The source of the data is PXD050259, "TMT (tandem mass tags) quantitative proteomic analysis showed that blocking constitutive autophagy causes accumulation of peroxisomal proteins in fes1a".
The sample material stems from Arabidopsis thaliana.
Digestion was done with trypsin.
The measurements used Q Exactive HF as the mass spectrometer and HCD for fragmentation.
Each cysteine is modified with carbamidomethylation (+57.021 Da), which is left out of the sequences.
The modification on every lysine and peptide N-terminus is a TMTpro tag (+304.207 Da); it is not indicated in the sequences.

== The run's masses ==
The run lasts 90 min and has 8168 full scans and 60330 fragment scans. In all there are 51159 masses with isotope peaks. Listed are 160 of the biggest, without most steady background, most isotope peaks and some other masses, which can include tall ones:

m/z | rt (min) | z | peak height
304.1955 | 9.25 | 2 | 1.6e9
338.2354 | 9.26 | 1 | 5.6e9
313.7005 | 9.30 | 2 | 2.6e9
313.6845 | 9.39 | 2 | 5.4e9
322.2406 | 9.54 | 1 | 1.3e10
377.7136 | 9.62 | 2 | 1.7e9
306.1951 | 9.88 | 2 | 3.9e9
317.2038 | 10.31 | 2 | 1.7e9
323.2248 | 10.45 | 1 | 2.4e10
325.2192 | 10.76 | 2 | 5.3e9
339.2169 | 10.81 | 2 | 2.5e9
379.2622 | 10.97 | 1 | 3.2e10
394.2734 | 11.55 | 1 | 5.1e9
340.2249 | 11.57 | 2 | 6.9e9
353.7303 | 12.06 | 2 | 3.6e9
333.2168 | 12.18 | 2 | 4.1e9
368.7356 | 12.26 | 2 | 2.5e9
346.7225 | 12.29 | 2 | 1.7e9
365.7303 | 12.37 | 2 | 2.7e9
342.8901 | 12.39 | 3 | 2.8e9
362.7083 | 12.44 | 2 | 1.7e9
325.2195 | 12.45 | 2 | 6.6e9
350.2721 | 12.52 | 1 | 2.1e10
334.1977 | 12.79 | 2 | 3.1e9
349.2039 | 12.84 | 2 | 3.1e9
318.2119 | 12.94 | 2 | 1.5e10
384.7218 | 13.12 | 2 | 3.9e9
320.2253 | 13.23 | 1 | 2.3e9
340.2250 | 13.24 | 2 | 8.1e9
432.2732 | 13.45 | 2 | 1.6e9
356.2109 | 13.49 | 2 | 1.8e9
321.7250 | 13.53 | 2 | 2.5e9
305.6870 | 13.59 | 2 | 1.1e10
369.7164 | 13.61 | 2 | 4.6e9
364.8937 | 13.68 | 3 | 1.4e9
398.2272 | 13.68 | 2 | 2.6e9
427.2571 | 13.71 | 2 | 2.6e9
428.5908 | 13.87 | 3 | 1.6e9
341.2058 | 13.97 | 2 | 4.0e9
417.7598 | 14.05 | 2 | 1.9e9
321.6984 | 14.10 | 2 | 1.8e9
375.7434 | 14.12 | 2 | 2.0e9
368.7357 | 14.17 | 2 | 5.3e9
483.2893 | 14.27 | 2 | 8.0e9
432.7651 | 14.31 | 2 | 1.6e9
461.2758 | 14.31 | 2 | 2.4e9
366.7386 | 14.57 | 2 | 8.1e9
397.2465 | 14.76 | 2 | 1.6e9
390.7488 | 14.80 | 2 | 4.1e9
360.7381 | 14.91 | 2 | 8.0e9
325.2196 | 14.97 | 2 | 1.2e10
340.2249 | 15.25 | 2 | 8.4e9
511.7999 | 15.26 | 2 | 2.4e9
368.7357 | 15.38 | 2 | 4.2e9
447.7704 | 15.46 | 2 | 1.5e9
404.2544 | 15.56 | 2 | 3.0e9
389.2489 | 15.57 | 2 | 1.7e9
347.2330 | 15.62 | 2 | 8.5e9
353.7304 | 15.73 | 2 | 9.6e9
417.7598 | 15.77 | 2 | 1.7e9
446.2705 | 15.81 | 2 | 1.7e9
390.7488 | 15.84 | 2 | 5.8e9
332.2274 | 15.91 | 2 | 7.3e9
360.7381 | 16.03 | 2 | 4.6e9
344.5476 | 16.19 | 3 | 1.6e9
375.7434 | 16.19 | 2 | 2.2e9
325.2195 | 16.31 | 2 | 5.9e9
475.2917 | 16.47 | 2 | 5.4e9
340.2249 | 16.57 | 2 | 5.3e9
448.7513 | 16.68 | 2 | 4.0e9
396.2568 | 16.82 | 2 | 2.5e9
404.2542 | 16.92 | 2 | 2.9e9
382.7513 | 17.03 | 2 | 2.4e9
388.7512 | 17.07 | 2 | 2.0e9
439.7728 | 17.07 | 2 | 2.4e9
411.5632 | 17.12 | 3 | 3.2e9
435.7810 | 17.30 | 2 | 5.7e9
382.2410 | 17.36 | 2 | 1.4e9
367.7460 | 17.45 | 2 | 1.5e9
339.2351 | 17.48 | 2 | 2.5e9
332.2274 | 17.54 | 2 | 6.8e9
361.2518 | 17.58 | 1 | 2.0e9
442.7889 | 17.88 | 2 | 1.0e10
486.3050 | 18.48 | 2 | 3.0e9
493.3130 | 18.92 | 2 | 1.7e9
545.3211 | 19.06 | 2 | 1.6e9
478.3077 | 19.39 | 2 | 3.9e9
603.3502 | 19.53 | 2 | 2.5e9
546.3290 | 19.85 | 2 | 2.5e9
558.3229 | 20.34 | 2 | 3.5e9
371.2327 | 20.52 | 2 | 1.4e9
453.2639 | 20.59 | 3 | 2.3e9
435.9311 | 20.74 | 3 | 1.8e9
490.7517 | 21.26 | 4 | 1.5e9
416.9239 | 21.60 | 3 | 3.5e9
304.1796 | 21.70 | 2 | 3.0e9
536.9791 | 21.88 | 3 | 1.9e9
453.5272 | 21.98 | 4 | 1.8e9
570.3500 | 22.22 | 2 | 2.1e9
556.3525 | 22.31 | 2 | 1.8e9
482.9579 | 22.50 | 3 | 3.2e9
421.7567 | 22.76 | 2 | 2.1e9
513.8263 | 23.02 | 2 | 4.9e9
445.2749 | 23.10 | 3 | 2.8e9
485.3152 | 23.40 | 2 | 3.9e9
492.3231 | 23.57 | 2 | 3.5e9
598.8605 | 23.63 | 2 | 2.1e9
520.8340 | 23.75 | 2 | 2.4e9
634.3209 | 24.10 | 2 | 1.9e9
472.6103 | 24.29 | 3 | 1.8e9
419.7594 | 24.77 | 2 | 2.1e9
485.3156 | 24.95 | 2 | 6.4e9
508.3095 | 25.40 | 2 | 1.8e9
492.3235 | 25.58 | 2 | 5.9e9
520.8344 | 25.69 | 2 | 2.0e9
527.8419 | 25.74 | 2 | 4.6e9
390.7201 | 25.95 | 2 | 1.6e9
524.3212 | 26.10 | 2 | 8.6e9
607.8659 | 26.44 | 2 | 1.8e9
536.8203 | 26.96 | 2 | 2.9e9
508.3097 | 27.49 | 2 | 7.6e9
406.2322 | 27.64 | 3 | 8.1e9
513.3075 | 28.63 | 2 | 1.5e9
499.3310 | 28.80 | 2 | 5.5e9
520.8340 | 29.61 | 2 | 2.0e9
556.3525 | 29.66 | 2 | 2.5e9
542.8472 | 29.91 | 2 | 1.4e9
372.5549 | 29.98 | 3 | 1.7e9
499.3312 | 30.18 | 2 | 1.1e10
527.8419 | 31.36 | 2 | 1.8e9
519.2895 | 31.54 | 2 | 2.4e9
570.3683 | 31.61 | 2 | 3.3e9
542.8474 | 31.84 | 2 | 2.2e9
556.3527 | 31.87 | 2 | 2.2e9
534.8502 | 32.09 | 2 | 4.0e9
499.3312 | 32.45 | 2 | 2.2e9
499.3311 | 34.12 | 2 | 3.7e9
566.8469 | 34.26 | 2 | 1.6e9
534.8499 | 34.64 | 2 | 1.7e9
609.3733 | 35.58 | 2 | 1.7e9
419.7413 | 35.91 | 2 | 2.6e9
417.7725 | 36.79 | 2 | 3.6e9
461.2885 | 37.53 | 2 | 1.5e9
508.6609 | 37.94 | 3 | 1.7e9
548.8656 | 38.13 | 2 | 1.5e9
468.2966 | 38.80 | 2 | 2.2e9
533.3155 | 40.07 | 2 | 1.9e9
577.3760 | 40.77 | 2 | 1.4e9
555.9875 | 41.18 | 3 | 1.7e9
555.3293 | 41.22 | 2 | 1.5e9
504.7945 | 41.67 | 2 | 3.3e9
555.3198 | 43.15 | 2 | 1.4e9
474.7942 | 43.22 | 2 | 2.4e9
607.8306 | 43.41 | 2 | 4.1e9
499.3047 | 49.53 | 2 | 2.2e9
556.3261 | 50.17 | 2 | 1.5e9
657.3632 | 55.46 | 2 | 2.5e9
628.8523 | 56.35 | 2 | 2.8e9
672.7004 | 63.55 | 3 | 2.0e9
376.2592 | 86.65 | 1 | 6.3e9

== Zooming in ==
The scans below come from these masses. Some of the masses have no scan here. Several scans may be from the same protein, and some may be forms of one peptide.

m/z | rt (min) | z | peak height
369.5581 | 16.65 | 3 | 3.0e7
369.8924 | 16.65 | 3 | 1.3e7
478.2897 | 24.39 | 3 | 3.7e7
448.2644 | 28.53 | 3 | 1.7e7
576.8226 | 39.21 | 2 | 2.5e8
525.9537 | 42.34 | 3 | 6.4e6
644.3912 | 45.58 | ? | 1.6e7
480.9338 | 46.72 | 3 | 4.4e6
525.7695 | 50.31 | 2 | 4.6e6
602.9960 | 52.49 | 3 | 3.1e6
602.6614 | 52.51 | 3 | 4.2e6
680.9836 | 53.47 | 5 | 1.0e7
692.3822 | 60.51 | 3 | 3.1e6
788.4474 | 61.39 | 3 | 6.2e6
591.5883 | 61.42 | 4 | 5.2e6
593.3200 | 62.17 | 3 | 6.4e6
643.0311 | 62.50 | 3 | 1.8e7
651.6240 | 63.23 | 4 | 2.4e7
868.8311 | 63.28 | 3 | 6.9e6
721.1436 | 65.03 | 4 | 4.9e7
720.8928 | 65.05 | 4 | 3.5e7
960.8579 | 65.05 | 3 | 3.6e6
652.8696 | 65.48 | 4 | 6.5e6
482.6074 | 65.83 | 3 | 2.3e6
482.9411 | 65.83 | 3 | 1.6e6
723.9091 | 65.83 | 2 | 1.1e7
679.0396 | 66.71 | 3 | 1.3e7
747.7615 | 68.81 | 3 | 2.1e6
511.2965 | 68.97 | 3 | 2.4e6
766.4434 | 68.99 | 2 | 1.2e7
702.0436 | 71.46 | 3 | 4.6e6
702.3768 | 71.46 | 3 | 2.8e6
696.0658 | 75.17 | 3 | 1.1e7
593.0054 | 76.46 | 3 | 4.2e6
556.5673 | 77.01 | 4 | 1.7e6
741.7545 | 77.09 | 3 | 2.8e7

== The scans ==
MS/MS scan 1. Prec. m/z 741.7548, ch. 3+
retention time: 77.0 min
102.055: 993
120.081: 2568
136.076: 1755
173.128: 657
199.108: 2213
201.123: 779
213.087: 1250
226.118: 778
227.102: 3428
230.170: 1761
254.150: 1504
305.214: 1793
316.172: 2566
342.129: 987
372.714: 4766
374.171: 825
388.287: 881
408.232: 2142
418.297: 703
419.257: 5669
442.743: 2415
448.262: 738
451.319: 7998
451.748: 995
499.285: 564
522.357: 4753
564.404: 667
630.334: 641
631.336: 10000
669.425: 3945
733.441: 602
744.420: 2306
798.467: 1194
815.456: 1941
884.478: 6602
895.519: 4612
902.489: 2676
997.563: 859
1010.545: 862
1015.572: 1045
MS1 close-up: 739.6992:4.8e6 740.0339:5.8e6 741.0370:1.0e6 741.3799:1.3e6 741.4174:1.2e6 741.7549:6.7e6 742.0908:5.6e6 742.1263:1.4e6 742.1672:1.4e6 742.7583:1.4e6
Proposed peptide: NPDLASLVVDPEFAK
Match confidence: 0.99
Alternatives: n/a
Annotated peaks:
immonium E	102.055
immonium F	120.081
internal-SL-CO	173.128
internal-PE-CO	199.108
internal-SL	201.123
internal-PD	213.087
internal-PE	227.102
whole tag	305.214
internal-DPE	342.129
internal-PEF	374.171
b1	419.257
y5++	448.262
y1	451.319
b2-NH3	499.285
y2	522.357
b3	631.336
y3	669.425
b4	744.420
y4	798.467
b5	815.456
b6-H2O	884.478
y5	895.519
b6	902.489
b7-H2O	997.563
y6	1010.545
b7	1015.572

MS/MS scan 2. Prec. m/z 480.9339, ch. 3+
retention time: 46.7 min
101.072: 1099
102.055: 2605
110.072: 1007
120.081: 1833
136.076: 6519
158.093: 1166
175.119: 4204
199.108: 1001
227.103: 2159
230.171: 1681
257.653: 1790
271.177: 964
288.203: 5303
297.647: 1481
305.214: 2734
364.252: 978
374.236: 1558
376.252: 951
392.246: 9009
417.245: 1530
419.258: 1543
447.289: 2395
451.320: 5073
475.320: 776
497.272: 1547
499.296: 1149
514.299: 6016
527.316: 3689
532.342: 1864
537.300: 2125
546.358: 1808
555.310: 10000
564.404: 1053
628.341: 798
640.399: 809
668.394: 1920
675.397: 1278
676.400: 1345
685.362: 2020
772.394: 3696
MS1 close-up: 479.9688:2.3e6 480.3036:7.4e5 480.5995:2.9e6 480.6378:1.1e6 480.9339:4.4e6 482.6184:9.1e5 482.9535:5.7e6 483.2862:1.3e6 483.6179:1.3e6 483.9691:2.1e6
Proposed peptide: SYLSGNPEIR selected as M+1
Match confidence: 0.99
Alternatives: n/a
Annotated peaks:
immonium E	102.055
immonium Y	136.076
y1-NH3	158.093
y1	175.119
internal-PE-CO	199.108
internal-PE	227.103
y4++	257.653
y2-NH3	271.177
y2	288.203
whole tag	305.214
a1	364.252
b1	392.246
y3	417.245
y4-NH3	497.272
y4	514.299
a2	527.316
b2-H2O	537.300
b2	555.310
y5	628.341
a3	640.399
b3	668.394
y6	685.362
y7	772.394

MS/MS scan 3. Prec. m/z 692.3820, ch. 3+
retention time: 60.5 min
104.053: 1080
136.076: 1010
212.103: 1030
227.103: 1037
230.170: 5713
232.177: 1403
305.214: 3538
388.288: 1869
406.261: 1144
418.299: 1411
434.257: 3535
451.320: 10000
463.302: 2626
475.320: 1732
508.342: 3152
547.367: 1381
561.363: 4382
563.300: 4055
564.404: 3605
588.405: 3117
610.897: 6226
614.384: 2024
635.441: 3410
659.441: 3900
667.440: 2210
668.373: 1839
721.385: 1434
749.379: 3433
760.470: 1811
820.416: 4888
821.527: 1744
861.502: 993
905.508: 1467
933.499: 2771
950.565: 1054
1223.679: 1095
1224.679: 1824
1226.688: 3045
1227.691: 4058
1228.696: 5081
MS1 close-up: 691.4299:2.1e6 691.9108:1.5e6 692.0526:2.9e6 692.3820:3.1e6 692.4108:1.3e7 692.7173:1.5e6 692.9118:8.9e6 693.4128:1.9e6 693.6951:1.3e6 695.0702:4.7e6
Proposed peptide: IN(deam)TVQPNPEYYK
Match confidence: 0.40
Alternatives: INTVQ(deam)PNPEYYK (prob. 0.10)
Annotated peaks, assuming the first:
immonium Y	136.076
whole tag	305.214
b1	418.299
y1	451.320
y2	614.384
y9++	721.385
y11-H2O++	820.416
b5	861.502

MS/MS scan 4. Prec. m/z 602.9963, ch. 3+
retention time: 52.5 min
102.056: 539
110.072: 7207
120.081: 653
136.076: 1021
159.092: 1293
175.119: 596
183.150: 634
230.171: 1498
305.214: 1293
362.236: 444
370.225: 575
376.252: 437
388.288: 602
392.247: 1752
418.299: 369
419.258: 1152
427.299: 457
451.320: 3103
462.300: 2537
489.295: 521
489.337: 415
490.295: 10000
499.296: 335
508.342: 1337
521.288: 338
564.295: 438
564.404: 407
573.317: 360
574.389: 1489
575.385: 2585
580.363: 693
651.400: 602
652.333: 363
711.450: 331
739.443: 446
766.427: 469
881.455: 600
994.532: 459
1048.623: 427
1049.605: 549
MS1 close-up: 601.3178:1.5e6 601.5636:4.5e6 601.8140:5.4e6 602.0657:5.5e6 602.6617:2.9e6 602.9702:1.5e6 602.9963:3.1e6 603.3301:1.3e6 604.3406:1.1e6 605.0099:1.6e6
Proposed peptide: SPLHWDDAEK selected as M+1
Match confidence: 0.99
Alternatives: n/a
Annotated peaks:
immonium E	102.056
immonium H	110.072
immonium W	159.092
whole tag	305.214
b4++	370.225
b1	392.247
y1	451.320
b2	489.295
a3	574.389
y2	580.363
y3	651.400
a4	711.450
b4	739.443
y4	766.427
y5	881.455

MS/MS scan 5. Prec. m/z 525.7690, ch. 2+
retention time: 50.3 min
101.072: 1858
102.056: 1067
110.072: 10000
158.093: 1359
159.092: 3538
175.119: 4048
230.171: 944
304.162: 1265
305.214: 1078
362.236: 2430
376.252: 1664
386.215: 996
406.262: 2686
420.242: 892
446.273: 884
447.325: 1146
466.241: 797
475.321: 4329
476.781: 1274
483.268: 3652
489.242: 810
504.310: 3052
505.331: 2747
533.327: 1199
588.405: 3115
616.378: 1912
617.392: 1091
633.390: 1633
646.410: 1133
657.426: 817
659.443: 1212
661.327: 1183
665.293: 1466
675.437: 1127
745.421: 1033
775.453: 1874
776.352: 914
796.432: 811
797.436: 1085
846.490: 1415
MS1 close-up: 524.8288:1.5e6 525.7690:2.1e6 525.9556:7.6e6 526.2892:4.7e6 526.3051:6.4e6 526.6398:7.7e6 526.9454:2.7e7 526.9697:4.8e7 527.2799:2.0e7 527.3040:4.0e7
Proposed peptide: no peptide assigned

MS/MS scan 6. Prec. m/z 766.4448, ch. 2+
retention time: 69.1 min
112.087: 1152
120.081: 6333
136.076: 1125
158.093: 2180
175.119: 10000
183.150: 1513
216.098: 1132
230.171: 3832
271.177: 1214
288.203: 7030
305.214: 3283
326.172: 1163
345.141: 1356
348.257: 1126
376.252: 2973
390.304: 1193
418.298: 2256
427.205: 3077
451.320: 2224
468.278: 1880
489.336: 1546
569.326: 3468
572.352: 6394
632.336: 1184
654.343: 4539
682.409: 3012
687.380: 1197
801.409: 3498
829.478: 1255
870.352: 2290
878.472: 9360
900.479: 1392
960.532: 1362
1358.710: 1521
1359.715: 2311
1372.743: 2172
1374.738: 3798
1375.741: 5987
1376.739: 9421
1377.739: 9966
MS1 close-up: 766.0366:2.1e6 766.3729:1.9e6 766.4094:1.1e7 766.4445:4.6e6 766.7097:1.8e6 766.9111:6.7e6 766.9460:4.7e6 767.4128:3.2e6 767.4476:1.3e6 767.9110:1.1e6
Proposed peptide: LALNEDLNIGR
Match confidence: 0.99
Alternatives: n/a
Annotated peaks:
immonium R-NH3	112.087
y1-NH3	158.093
y1	175.119
whole tag	305.214
a1	390.304
b1	418.298
b2	489.336
y5	572.352
y6	687.380
b6	960.532
Probable second peptide in the scan: AYDFVSQEIR, 2+, precursor 766.41. Ions: y2 288.203, y5 632.336, b3 654.343, b4 801.409, y7 878.472, b5 900.479

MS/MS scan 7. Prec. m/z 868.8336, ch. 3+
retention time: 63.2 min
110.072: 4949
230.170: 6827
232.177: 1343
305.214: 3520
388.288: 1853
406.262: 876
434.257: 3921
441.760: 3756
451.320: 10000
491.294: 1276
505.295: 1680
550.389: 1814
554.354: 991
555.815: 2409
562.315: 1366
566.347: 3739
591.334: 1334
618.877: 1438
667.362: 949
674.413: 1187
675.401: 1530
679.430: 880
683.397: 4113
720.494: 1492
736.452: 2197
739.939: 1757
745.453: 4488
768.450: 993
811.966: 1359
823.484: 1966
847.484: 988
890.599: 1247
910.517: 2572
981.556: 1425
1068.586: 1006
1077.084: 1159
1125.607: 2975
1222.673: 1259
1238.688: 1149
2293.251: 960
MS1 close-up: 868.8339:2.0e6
Proposed peptide: EAGLKEEIGSASSGIDK selected as M+1
Match confidence: 0.99
Alternatives: n/a
Annotated peaks:
whole tag	305.214
a1	406.262
b1	434.257
y1	451.320
b2	505.295
b5++	554.354
b3	562.315
y2	566.347
b6++	618.877
b4	675.401
y3	679.430
b7++	683.397
y4	736.452
b8++	739.939
b9++	768.450
b10++	811.966
y5	823.484
b11++	847.484
y6	910.517
y7	981.556
y8	1068.586
b16++	1077.084
y9	1125.607
y10	1238.688

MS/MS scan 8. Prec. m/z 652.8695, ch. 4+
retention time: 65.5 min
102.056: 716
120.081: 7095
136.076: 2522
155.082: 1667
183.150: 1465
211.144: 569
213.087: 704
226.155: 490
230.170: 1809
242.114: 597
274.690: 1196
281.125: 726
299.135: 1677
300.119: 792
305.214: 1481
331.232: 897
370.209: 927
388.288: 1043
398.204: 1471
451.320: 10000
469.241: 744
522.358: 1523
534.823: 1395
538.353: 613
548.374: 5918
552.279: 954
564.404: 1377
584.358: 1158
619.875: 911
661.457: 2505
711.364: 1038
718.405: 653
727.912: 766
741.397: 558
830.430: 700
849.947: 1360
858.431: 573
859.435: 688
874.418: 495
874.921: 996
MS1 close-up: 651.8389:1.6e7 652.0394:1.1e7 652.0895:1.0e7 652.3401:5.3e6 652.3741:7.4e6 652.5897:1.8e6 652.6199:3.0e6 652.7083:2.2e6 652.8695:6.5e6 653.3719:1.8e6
Proposed peptide: AKMEVATDEDFTPIK selected as M+1
Match confidence: 0.99
Alternatives: n/a
Annotated peaks:
immonium E	102.056
immonium F	120.081
internal-PI-CO	183.150
internal-PI	211.144
whole tag	305.214
y3++	331.232
y1	451.320
b4++	534.823
y2	564.404
b5++	584.358
b6++	619.875
y3	661.457
b8++	727.912
b10++	849.947

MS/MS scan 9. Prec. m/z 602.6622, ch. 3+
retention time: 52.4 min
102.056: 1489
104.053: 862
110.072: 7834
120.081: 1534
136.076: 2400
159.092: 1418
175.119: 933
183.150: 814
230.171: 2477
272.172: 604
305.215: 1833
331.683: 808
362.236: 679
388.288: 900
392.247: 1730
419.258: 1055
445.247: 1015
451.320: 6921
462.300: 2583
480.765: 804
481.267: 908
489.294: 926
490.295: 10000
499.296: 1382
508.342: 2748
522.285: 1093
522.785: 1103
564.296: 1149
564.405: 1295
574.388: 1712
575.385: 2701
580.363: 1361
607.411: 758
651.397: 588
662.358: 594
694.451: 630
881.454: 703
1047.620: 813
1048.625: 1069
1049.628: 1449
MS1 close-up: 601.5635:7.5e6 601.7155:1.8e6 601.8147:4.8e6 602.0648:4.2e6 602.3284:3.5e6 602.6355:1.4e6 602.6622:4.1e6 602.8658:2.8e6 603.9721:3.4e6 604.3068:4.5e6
Proposed peptide: SPLHWDDAEK
Match confidence: 0.99
Alternatives: n/a
Annotated peaks:
immonium E	102.056
immonium H	110.072
immonium W	159.092
whole tag	305.215
b1	392.247
y1	451.320
a3	574.388
y2	580.363
y3	651.397
y5	881.454

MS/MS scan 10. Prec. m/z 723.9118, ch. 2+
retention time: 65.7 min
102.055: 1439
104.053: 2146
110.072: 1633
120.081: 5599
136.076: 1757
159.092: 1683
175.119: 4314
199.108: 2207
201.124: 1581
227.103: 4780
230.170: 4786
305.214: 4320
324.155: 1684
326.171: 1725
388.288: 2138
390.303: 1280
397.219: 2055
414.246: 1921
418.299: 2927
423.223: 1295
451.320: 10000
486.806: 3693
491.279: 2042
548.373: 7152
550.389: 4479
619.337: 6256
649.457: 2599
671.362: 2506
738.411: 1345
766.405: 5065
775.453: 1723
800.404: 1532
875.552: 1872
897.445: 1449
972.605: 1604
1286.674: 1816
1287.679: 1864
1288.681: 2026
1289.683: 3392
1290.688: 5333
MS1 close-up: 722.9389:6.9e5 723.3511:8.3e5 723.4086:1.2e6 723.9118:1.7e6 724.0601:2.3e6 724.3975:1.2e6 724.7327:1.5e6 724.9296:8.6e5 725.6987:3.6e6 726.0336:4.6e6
Proposed peptide: LVEEWAPAAR selected as M+1
Match confidence: 0.99
Alternatives: n/a
Annotated peaks:
immonium E	102.055
immonium W	159.092
y1	175.119
whole tag	305.214
a1	390.303
y4-NH3	397.219
y4	414.246
b1	418.299
y6	671.362
b4	775.453
y7	800.404

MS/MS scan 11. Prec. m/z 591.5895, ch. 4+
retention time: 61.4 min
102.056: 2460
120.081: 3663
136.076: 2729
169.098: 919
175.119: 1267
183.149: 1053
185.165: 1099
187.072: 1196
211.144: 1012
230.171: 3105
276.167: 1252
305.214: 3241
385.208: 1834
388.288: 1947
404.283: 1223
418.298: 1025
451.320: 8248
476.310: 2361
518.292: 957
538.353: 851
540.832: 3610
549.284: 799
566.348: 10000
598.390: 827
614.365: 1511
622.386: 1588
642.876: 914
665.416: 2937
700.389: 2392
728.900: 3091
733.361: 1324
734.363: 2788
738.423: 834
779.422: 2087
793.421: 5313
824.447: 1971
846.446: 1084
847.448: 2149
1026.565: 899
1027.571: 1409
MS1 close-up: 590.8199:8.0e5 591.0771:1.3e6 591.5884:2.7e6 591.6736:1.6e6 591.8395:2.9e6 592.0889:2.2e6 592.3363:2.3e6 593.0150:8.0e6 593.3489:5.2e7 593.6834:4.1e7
Proposed peptide: VKDEFGDGELVDK
Match confidence: 0.99
Alternatives: n/a
Annotated peaks:
immonium E	102.056
immonium F	120.081
internal-GE	187.072
whole tag	305.214
b1	404.283
y1	451.320
b3++	476.310
b4++	540.832
y2	566.348
b5++	614.365
b6++	642.876
y3	665.416
b7++	700.389
b8++	728.900
b9++	793.421
internal-KDEF	824.447

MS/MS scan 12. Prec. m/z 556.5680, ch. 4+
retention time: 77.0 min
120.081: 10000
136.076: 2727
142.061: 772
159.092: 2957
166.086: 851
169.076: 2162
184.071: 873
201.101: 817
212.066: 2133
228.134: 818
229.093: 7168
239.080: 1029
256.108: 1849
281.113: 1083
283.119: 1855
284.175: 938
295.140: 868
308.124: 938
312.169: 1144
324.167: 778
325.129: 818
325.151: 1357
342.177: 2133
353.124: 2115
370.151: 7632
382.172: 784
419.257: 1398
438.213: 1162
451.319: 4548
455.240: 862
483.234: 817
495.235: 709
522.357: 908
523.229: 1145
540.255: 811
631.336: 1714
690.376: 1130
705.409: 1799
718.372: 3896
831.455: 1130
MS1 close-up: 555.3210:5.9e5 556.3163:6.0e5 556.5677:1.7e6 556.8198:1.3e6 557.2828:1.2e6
The same neutral mass as scan 1, in a different charge state and at about the same time. Shared peaks include scan 1's b1, b3, y1 and y2.
Proposed peptide: NPDLASLVVDPEFAK
Match confidence: 0.90
Alternatives: n/a
Annotated peaks:
immonium F	120.081
b1	419.257
y1	451.319
y2	522.357
b3	631.336

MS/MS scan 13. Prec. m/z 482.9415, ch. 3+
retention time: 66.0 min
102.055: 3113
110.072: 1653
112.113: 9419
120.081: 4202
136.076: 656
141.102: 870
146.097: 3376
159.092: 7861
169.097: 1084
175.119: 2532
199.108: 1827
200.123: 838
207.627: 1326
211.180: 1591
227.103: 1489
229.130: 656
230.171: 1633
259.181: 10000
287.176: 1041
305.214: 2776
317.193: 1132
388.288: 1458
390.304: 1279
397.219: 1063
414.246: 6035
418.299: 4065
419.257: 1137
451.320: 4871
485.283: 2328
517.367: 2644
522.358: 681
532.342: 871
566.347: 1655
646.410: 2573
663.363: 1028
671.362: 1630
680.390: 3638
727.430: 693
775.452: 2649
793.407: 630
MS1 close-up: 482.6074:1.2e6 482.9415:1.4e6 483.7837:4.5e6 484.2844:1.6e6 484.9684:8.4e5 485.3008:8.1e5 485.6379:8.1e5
Proposed peptide: LVEEWAPAAR selected as M+1
Match confidence: 0.99
Alternatives: n/a
Annotated peaks:
immonium E	102.055
immonium W	159.092
y1	175.119
y4++	207.627
y2-NH3	229.130
whole tag	305.214
y3	317.193
a1	390.304
y4-NH3	397.219
y4	414.246
b1	418.299
y5	485.283
b2	517.367
b3	646.410
y6	671.362
b4	775.452

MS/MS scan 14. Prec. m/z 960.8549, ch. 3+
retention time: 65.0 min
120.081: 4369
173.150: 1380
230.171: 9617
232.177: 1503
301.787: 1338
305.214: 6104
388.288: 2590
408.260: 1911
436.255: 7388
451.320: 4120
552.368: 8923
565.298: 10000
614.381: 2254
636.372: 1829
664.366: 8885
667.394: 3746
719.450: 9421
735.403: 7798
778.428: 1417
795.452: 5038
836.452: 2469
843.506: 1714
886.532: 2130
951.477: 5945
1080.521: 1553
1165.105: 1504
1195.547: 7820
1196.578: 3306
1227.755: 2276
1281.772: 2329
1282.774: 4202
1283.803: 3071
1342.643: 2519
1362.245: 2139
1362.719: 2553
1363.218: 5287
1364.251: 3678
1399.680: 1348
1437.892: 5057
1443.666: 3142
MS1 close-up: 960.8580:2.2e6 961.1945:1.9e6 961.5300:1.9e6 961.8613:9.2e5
Proposed peptide: MEVATDEDFTPIKQDTK
Match confidence: 0.99
Alternatives: n/a
Annotated peaks:
immonium F	120.081
whole tag	305.214
a1	408.260
b1	436.255
y1	451.320
y2	552.368
b2	565.298
y5++	614.381
a3	636.372
b3	664.366
y3	667.394
y7++	719.450
b4	735.403
y4-NH3	778.428
y4	795.452
b5	836.452
y9++	843.506
internal-PIKQD	886.532
b6	951.477
b7	1080.521
b15++	1165.105
b8	1195.547
y5	1227.755
y7	1437.892
b10	1443.666

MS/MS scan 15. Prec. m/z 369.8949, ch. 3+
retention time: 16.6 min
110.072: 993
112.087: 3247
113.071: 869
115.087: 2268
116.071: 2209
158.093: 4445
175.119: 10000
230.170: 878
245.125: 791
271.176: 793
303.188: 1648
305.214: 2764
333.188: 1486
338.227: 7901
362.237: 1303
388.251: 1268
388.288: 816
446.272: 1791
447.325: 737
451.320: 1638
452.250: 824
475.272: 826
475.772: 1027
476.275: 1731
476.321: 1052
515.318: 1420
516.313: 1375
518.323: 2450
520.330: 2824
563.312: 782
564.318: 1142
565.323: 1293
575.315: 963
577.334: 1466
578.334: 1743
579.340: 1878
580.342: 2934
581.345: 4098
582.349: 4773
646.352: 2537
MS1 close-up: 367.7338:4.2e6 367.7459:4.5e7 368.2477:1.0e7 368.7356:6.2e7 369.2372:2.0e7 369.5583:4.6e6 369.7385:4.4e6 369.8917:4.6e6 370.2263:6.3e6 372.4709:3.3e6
Proposed peptide: RAELSAR selected as M+1
Match confidence: 0.98
Alternatives: n/a
Annotated peaks:
immonium R-NH3	112.087
y1-NH3	158.093
y1	175.119
whole tag	305.214
y3	333.188
y4	446.272
y5	575.315
y6	646.352

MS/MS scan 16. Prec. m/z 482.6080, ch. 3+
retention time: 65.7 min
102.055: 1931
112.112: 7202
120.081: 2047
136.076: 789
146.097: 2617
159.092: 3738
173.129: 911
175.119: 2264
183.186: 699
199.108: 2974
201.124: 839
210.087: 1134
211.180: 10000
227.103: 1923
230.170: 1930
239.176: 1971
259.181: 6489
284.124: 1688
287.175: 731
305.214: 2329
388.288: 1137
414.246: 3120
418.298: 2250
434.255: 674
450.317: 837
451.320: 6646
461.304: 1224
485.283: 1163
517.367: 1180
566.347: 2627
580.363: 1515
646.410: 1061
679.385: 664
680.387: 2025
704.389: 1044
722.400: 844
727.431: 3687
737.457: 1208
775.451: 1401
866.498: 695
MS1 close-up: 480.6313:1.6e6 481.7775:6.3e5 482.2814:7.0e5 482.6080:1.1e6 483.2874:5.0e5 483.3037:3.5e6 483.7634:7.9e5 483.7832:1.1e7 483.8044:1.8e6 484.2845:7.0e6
Proposed peptide: LVEEWAPAAR
Match confidence: 0.99
Alternatives: n/a
Annotated peaks:
immonium E	102.055
immonium W	159.092
y1	175.119
whole tag	305.214
y4	414.246
b1	418.298
y5	485.283
b2	517.367
b3	646.410
b4	775.451

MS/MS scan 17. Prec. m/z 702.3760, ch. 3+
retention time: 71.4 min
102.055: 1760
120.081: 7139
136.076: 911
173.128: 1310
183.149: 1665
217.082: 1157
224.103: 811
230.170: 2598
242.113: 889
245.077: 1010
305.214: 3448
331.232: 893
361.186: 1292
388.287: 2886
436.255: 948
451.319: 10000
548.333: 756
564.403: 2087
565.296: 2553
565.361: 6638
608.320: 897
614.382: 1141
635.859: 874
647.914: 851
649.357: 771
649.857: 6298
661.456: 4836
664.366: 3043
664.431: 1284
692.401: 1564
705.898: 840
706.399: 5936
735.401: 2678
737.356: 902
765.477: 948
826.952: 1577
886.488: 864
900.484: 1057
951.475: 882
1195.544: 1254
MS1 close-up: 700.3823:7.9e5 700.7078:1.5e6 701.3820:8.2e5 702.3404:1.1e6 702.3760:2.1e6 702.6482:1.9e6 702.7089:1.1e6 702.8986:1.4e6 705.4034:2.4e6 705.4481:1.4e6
Proposed peptide: MEVATDEDFTPIK selected as M+1
Match confidence: 0.99
Alternatives: n/a
Annotated peaks:
immonium E	102.055
immonium F	120.081
internal-TD	217.082
internal-DE	245.077
whole tag	305.214
y3++	331.232
b1	436.255
y1	451.319
y2	564.403
b2	565.296
y3	661.456
b3	664.366
b4	735.401
b6	951.475
b8	1195.544

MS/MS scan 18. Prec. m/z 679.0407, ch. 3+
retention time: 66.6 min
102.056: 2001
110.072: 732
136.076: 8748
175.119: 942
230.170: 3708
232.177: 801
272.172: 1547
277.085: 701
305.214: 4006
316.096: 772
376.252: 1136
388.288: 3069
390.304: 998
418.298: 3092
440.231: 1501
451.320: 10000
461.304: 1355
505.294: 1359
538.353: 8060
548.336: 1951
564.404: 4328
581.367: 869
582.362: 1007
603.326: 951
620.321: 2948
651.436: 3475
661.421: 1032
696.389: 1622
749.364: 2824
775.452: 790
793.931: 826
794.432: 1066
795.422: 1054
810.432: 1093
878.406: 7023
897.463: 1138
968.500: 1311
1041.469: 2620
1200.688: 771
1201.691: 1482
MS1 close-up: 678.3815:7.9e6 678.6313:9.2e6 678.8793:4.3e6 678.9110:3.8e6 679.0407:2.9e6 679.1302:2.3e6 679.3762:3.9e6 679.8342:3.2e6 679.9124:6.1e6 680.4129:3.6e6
Proposed peptide: LYDNSAM(ox)ENLLK
Match confidence: 0.99
Alternatives: n/a
Annotated peaks:
immonium E	102.056
immonium Y	136.076
whole tag	305.214
a1	390.304
b1	418.298
y1	451.320
y2	564.404
b2	581.367
b3	696.389
b4	810.432
b5	897.463
b6	968.500

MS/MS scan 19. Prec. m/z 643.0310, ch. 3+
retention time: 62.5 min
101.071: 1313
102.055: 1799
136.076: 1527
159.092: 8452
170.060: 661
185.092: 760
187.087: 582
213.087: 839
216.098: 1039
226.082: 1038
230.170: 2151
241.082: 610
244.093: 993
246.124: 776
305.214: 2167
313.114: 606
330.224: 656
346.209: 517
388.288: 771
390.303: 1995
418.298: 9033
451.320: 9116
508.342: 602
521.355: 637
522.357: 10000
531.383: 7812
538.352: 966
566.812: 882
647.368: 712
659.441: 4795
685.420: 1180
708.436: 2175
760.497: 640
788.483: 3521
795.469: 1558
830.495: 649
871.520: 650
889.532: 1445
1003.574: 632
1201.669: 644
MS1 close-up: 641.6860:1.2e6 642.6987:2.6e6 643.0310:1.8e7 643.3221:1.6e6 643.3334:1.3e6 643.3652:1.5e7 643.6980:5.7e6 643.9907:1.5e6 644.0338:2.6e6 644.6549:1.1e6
Proposed peptide: IIQETNESWAK
Match confidence: 0.99
Alternatives: n/a
Annotated peaks:
immonium Q	101.071
immonium E	102.055
immonium W	159.092
internal-TN	216.098
internal-NE-H2O	226.082
internal-NE	244.093
whole tag	305.214
y3-NH3++	346.209
a1	390.303
b1	418.298
y1	451.320
y2	522.357
b2	531.383
b3	659.441
y3	708.436
b4	788.483
y4	795.469
b5-H2O	871.520
b5	889.532
b6	1003.574

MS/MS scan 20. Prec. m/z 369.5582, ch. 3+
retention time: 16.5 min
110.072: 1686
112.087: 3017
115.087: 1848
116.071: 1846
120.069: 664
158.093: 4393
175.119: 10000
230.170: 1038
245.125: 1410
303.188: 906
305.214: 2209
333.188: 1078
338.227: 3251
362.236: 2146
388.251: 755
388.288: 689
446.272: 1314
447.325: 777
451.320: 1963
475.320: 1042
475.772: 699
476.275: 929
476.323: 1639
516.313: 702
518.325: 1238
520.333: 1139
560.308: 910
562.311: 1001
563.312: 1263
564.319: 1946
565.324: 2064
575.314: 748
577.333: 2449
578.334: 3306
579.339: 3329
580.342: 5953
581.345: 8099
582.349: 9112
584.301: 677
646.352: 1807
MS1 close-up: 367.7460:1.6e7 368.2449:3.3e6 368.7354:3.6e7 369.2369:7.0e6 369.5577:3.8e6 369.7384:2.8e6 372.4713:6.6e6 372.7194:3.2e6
Proposed peptide: RAELSAR
Match confidence: 0.95
Alternatives: n/a
Annotated peaks:
immonium R-NH3	112.087
y1-NH3	158.093
y1	175.119
whole tag	305.214
y3	333.188
y4	446.272
y5	575.314
y6	646.352

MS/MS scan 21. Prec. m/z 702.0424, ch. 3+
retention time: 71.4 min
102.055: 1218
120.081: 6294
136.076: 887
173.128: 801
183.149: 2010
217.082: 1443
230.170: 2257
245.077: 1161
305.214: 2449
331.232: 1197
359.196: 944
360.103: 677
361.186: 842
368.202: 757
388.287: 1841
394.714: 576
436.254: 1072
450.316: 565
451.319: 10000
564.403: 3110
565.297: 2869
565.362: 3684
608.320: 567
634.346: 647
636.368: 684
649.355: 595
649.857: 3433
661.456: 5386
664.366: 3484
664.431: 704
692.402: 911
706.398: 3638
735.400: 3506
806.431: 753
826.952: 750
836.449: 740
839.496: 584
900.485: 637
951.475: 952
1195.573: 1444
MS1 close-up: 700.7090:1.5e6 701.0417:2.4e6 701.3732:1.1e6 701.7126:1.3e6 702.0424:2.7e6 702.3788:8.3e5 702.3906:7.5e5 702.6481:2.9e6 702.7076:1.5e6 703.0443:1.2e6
Against scan 14, this peptide measures about 776.44 Da lighter. The peaks in common include that scan's b1, b2, b3, b4, b5, b6 and y1. Moved by the same mass, divided by the ion's charge: scan 14's y7 to 661.456 (y3 here), y7++ to 331.232 (y3++ here).
Proposed peptide: MEVATDEDFTPIK
Match confidence: 0.99
Alternatives: n/a
Annotated peaks:
immonium E	102.055
immonium F	120.081
internal-TD	217.082
internal-DE	245.077
whole tag	305.214
y3++	331.232
internal-DED	360.103
b1	436.254
y1	451.319
y2	564.403
b2	565.297
a3	636.368
y3	661.456
b3	664.366
b4	735.400
b5	836.449
b6	951.475

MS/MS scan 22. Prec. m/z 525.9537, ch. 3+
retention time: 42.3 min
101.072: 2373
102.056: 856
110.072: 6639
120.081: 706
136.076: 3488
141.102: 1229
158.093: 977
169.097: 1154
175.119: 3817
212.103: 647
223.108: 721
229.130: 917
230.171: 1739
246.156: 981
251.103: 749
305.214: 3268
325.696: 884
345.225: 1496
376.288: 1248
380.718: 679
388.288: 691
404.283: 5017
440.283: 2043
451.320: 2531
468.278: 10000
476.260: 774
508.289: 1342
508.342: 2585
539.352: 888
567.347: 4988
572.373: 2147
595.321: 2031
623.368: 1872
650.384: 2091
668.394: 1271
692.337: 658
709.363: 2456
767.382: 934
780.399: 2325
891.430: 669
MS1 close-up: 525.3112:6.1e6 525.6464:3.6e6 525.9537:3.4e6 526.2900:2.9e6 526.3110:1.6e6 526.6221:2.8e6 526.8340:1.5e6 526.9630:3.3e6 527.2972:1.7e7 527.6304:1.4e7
Proposed peptide: YVTQANSYVAR
Match confidence: 0.99
Alternatives: n/a
Annotated peaks:
immonium Q	101.072
immonium Y	136.076
y1-NH3	158.093
y1	175.119
internal-SY-CO	223.108
y2-NH3	229.130
y2	246.156
internal-SY	251.103
whole tag	305.214
y3	345.225
a1	440.283
b1	468.278
y4	508.289
a2	539.352
b2	567.347
y5	595.321
b3-H2O	650.384
b3	668.394
y6-NH3	692.337
y6	709.363
y7	780.399
y8-NH3	891.430

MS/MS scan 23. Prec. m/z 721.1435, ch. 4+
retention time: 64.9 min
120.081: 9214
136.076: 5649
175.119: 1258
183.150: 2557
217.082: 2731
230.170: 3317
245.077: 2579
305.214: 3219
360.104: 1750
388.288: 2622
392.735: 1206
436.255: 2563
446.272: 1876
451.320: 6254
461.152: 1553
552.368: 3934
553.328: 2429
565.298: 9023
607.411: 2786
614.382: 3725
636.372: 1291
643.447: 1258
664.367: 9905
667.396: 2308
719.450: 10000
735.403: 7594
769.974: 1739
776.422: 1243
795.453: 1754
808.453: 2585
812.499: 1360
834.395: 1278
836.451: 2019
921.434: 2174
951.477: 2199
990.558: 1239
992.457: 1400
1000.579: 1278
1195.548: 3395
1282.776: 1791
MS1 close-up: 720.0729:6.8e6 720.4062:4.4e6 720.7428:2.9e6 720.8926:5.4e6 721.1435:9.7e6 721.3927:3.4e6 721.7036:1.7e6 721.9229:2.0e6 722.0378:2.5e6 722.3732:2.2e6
Proposed peptide: MEVATDEDFTPIKQDTK selected as M+1
Match confidence: 0.99
Alternatives: n/a
Annotated peaks:
immonium F	120.081
internal-TD	217.082
internal-DE	245.077
whole tag	305.214
internal-DED	360.104
b1	436.255
y1	451.320
internal-TDED	461.152
y2	552.368
b2	565.298
y5++	614.382
a3	636.372
internal-PIK	643.447
b3	664.367
y3	667.396
y7++	719.450
b4	735.403
y8++	769.974
y4	795.453
a5	808.453
b5	836.451
b6	951.477
b8	1195.548

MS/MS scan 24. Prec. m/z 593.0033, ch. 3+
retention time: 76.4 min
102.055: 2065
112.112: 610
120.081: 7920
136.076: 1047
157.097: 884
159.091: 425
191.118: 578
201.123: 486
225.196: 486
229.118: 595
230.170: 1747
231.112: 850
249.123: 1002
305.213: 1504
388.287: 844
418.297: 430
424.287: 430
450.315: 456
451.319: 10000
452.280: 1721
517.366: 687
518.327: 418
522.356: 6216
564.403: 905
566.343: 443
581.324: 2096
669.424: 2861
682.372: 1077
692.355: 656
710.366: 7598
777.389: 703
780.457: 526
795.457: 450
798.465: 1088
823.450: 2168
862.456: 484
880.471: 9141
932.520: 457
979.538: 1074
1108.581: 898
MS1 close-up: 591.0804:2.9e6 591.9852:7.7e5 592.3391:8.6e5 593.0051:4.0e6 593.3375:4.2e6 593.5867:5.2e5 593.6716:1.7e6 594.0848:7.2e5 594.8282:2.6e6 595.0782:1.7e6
Proposed peptide: FEELGVEFAK
Match confidence: 0.99
Alternatives: n/a
Annotated peaks:
immonium E	102.055
immonium F	120.081
internal-GV	157.097
internal-VE-CO	201.123
internal-VE	229.118
whole tag	305.213
a1	424.287
y1	451.319
b1	452.280
y2	522.356
b2	581.324
y3	669.424
a3	682.372
b3-H2O	692.355
b3	710.366
y4-H2O	780.457
a4	795.457
y4	798.465
b4	823.450
b5-H2O	862.456
b5	880.471
b6	979.538
b7	1108.581

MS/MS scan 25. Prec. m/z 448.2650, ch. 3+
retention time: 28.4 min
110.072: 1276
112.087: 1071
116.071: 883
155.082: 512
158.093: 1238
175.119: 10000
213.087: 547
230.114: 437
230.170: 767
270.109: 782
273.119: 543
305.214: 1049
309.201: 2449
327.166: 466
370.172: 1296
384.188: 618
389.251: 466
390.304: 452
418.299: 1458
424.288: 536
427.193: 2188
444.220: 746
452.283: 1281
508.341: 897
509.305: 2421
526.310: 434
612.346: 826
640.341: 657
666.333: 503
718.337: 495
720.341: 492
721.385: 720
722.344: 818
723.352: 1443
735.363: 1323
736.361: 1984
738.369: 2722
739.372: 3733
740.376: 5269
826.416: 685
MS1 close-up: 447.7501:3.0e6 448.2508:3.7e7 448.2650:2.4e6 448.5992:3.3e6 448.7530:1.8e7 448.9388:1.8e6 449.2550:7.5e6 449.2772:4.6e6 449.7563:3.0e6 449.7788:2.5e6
Proposed peptide: IVGGGEHTLR
Match confidence: 0.99
Alternatives: n/a
Annotated peaks:
immonium H	110.072
immonium R-NH3	112.087
y1-NH3	158.093
y1	175.119
whole tag	305.214
y3	389.251
a1	390.304
b1	418.299
y4	526.310
y8	826.416

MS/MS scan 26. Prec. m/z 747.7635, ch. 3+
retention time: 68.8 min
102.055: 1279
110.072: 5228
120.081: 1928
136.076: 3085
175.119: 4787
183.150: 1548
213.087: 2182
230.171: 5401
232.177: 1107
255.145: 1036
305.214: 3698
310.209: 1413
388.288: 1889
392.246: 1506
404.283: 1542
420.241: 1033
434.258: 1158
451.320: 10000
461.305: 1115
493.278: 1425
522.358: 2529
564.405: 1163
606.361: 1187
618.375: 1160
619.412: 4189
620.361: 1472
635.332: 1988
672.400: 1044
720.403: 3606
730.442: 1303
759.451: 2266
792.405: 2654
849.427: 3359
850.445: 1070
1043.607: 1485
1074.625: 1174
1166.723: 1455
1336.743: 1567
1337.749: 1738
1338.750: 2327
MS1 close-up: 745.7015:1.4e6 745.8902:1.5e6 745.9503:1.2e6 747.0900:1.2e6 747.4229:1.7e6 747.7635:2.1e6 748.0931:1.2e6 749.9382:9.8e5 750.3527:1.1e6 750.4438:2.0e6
Proposed peptide: SIDNDILGEYPIKR
Match confidence: 0.45
Alternatives: n/a
Annotated peaks:
immonium E	102.055
immonium Y	136.076
y1	175.119
whole tag	305.214
b1	392.246
b3	620.361
b5	849.427

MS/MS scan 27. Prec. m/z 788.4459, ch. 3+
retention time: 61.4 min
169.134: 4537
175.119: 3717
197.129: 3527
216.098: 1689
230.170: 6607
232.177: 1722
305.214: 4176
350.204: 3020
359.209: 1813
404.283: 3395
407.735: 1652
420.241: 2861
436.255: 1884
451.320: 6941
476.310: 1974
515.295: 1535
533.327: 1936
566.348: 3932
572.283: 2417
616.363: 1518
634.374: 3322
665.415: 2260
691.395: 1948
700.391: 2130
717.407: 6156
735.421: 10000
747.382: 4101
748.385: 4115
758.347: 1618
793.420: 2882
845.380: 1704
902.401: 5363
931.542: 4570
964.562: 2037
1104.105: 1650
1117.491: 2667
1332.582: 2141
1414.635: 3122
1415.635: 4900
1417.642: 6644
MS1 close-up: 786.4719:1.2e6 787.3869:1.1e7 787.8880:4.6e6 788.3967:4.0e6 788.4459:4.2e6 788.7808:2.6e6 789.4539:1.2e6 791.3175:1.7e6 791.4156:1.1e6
Same neutral mass as scan 11, in a different charge state and at about the same time. Recurring here: that scan's b1, b3++, b7++, b9++, y1, y2 and y3.
Proposed peptide: VKDEFGDGELVDK
Match confidence: 0.99
Alternatives: n/a
Annotated peaks:
whole tag	305.214
b1	404.283
y1	451.320
b3++	476.310
y2	566.348
y3	665.415
b7++	700.391
b9++	793.420
y6	964.562

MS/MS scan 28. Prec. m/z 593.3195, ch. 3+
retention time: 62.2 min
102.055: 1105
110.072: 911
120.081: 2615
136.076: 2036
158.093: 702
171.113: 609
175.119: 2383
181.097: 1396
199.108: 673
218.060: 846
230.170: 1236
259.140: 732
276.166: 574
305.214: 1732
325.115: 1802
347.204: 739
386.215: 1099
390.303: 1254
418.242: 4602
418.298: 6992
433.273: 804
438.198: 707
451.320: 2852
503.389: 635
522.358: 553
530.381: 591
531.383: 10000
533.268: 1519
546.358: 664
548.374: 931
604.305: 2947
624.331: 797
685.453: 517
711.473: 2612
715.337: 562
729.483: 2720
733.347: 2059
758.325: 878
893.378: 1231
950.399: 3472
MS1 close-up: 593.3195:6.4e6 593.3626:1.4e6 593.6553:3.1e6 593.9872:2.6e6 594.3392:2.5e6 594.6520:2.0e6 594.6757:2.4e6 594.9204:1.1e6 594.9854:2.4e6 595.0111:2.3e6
Proposed peptide: LLPTVGCEADAATR
Match confidence: 0.99
Alternatives: n/a
Annotated peaks:
immonium E	102.055
y1-NH3	158.093
internal-PT-CO	171.113
y1	175.119
internal-PT-H2O	181.097
internal-PT	199.108
internal-GC	218.060
y2-NH3	259.140
y2	276.166
whole tag	305.214
y3	347.204
a1	390.303
y4	418.242
b1	418.298
a2	503.389
b2	531.383
y5	533.268
y6	604.305
b4-H2O	711.473
y7-H2O	715.337
b4	729.483
y7	733.347
y8	893.378
y9	950.399

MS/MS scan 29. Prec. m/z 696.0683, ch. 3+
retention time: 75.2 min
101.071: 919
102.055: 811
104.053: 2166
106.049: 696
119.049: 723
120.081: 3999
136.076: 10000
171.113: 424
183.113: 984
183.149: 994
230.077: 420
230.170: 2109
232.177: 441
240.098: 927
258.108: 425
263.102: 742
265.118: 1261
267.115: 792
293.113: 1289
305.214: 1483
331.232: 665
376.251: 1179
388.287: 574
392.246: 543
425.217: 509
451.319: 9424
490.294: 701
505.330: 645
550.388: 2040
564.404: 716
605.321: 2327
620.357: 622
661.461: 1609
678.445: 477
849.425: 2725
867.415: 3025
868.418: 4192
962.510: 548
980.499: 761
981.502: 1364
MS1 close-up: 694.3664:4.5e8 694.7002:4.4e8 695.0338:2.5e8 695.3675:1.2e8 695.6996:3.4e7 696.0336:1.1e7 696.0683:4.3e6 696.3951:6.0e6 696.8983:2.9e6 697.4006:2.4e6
Proposed peptide: SIDNDILGEYPIK selected as M+1
Match confidence: 0.99
Alternatives: n/a
Annotated peaks:
immonium E	102.055
immonium Y	136.076
internal-LG	171.113
internal-DN	230.077
internal-EY-CO	265.118
internal-EY	293.113
whole tag	305.214
y3++	331.232
b1	392.246
y1	451.319
b2	505.330
y2	564.404
b3	620.357
y3	661.461
b5	849.425
b6	962.510

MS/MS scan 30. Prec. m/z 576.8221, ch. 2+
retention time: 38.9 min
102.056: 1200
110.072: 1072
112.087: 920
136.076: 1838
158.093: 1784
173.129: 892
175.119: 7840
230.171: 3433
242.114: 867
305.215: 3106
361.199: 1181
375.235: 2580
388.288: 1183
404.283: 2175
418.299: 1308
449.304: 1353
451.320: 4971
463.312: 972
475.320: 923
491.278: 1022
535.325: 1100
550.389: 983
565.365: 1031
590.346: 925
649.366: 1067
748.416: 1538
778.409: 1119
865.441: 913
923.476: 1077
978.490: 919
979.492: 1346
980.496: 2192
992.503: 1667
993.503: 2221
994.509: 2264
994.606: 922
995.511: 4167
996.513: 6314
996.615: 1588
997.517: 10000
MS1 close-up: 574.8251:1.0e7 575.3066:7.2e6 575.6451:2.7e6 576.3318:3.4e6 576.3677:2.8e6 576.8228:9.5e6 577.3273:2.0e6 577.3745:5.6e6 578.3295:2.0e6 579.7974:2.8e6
Proposed peptide: VMNESLR
Match confidence: 0.99
Alternatives: n/a
Annotated peaks:
immonium E	102.056
immonium R-NH3	112.087
y1-NH3	158.093
y1	175.119
whole tag	305.215
y3	375.235
b1	404.283
b2	535.325
b3	649.366
b4	778.409
b5	865.441

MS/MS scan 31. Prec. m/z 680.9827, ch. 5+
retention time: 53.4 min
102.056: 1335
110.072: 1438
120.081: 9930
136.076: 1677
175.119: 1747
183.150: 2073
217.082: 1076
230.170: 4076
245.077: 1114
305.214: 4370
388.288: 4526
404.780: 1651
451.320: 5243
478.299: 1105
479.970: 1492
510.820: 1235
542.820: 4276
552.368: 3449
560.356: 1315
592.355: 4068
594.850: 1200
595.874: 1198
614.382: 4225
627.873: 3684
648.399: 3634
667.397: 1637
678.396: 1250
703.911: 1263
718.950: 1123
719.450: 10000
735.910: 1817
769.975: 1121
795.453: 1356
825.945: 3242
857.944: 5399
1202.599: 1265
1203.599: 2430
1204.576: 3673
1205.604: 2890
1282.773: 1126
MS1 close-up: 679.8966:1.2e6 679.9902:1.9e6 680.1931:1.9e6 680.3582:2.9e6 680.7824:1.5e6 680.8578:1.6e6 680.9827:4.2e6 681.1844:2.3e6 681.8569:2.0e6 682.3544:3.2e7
Proposed peptide: AKM(ox)EVATDEDFTPIKQDTK selected as M+1
Match confidence: 0.99
Alternatives: n/a
Annotated peaks:
immonium E	102.056
immonium F	120.081
internal-TD	217.082
internal-DE	245.077
whole tag	305.214
b2++	404.780
y1	451.320
b3++	478.299
y7+++	479.970
b4++	542.820
y2	552.368
b5++	592.355
y5++	614.382
b6++	627.873
y3	667.397
b7++	678.396
y7++	719.450
b8++	735.910
y8++	769.975
y4	795.453
b10++	857.944

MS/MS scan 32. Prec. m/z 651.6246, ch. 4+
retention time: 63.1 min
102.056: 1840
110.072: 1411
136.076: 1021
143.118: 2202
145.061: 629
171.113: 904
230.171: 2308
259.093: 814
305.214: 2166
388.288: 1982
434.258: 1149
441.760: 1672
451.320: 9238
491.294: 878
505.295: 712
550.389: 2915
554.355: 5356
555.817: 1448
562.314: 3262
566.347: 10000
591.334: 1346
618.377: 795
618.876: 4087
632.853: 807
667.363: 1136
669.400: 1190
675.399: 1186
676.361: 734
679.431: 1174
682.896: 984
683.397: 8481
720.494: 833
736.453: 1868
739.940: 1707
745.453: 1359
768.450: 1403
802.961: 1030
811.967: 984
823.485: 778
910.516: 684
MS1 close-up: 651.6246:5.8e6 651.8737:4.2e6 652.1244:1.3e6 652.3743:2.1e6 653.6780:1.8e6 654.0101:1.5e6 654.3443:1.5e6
Proposed peptide: EAGLKEEIGSASSGIDK
Match confidence: 0.99
Alternatives: n/a
Annotated peaks:
immonium E	102.056
internal-GL-CO	143.118
internal-GS	145.061
internal-GL	171.113
internal-EE	259.093
whole tag	305.214
b1	434.258
y1	451.320
b2	505.295
b5++	554.355
b3	562.314
y2	566.347
b6++	618.876
b4	675.399
y3	679.431
b7++	683.397
y4	736.453
b8++	739.940
b9++	768.450
b10-H2O++	802.961
b10++	811.967
y5	823.485
y6	910.516

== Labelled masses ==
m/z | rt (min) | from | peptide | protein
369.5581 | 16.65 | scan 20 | RAELSAR | CYP97A3
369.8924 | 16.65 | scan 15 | RAELSAR selected as M+1 | CYP97A3
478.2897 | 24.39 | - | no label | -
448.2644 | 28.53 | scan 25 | IVGGGEHTLR | AP4M
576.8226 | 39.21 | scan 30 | VMNESLR | CYP97A3
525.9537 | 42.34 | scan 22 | YVTQANSYVAR | AP4M
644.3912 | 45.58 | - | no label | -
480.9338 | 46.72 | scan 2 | SYLSGNPEIR selected as M+1 | AP4M
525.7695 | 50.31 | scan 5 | no label | -
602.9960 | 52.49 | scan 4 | SPLHWDDAEK selected as M+1 | CYP97A3
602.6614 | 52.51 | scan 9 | SPLHWDDAEK | CYP97A3
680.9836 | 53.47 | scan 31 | AKM(ox)EVATDEDFTPIKQDTK selected as M+1 | PPA6
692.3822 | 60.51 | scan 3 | IN(deam)TVQPNPEYYK (only a guess) | F20D10.340, if the peptide is right
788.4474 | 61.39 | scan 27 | VKDEFGDGELVDK | PGD1
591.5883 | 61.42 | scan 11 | VKDEFGDGELVDK | PGD1
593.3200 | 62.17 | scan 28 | LLPTVGCEADAATR | F20D10.340
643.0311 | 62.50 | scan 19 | IIQETNESWAK | PPA6
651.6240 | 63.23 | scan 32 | EAGLKEEIGSASSGIDK | PGD1
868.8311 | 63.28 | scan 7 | EAGLKEEIGSASSGIDK selected as M+1 | PGD1
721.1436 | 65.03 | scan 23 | MEVATDEDFTPIKQDTK selected as M+1 | PPA6
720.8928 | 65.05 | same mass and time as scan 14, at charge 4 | MEVATDEDFTPIKQDTK | PPA6
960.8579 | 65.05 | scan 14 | MEVATDEDFTPIKQDTK | PPA6
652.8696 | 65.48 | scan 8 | AKMEVATDEDFTPIK selected as M+1 | PPA6
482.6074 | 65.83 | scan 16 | LVEEWAPAAR | F20D10.340
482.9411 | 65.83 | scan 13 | LVEEWAPAAR selected as M+1 | F20D10.340
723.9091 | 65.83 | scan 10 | LVEEWAPAAR selected as M+1 | F20D10.340
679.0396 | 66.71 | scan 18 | LYDNSAM(ox)ENLLK | F20D10.340
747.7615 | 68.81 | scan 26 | SIDNDILGEYPIKR (only a guess) | CYP97A3, if the peptide is right
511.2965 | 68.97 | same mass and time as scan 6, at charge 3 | LALNEDLNIGR | AP4M
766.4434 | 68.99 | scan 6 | LALNEDLNIGR | AP4M
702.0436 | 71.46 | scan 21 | MEVATDEDFTPIK | PPA6
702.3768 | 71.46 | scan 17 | MEVATDEDFTPIK selected as M+1 | PPA6
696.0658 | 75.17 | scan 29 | SIDNDILGEYPIK selected as M+1 | CYP97A3
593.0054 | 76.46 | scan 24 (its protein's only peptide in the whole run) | FEELGVEFAK | At1g08110 (rests on one peptide)
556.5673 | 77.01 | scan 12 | NPDLASLVVDPEFAK | PGD1
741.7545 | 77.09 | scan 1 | NPDLASLVVDPEFAK | PGD1

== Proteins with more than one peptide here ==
- Scans 1, 7, 11, 12, 27 and 32: 3 peptides of 6-phosphogluconate dehydrogenase, decarboxylating 1, chloroplastic (PGD1, Q9SH69). These scans cover residues 246-258, 311-327 and 394-408 of its 487 residues.
- Scans 2, 6, 22 and 25: 4 peptides of AP-4 complex subunit mu (AP4M, Q9SB50). These scans cover residues 218-238, 375-384 and 440-450 of its 451 residues.
- Scans 4, 9, 15, 20, 29 and 30: 4 peptides of Protein LUTEIN DEFICIENT 5, chloroplastic (CYP97A3, Q93VK5). These scans cover residues 60-66, 430-436, 448-460 and 475-484 of its 595 residues. Scan 26 may belong here too.
- Scans 8, 14, 17, 19, 21, 23 and 31: 5 peptides of Soluble inorganic pyrophosphatase 6, chloroplastic (PPA6, Q9LXC9). These scans cover residues 117-135 and 276-286 of its 300 residues.
- Scans 10, 13, 16, 18 and 28: 3 peptides of N-acyl-aliphatic-L-amino acid amidohydrolase (F20D10.340, Q9SZM2). These scans cover residues 222-233, 321-330 and 521-534 of its 753 residues. Scan 3 may belong here too.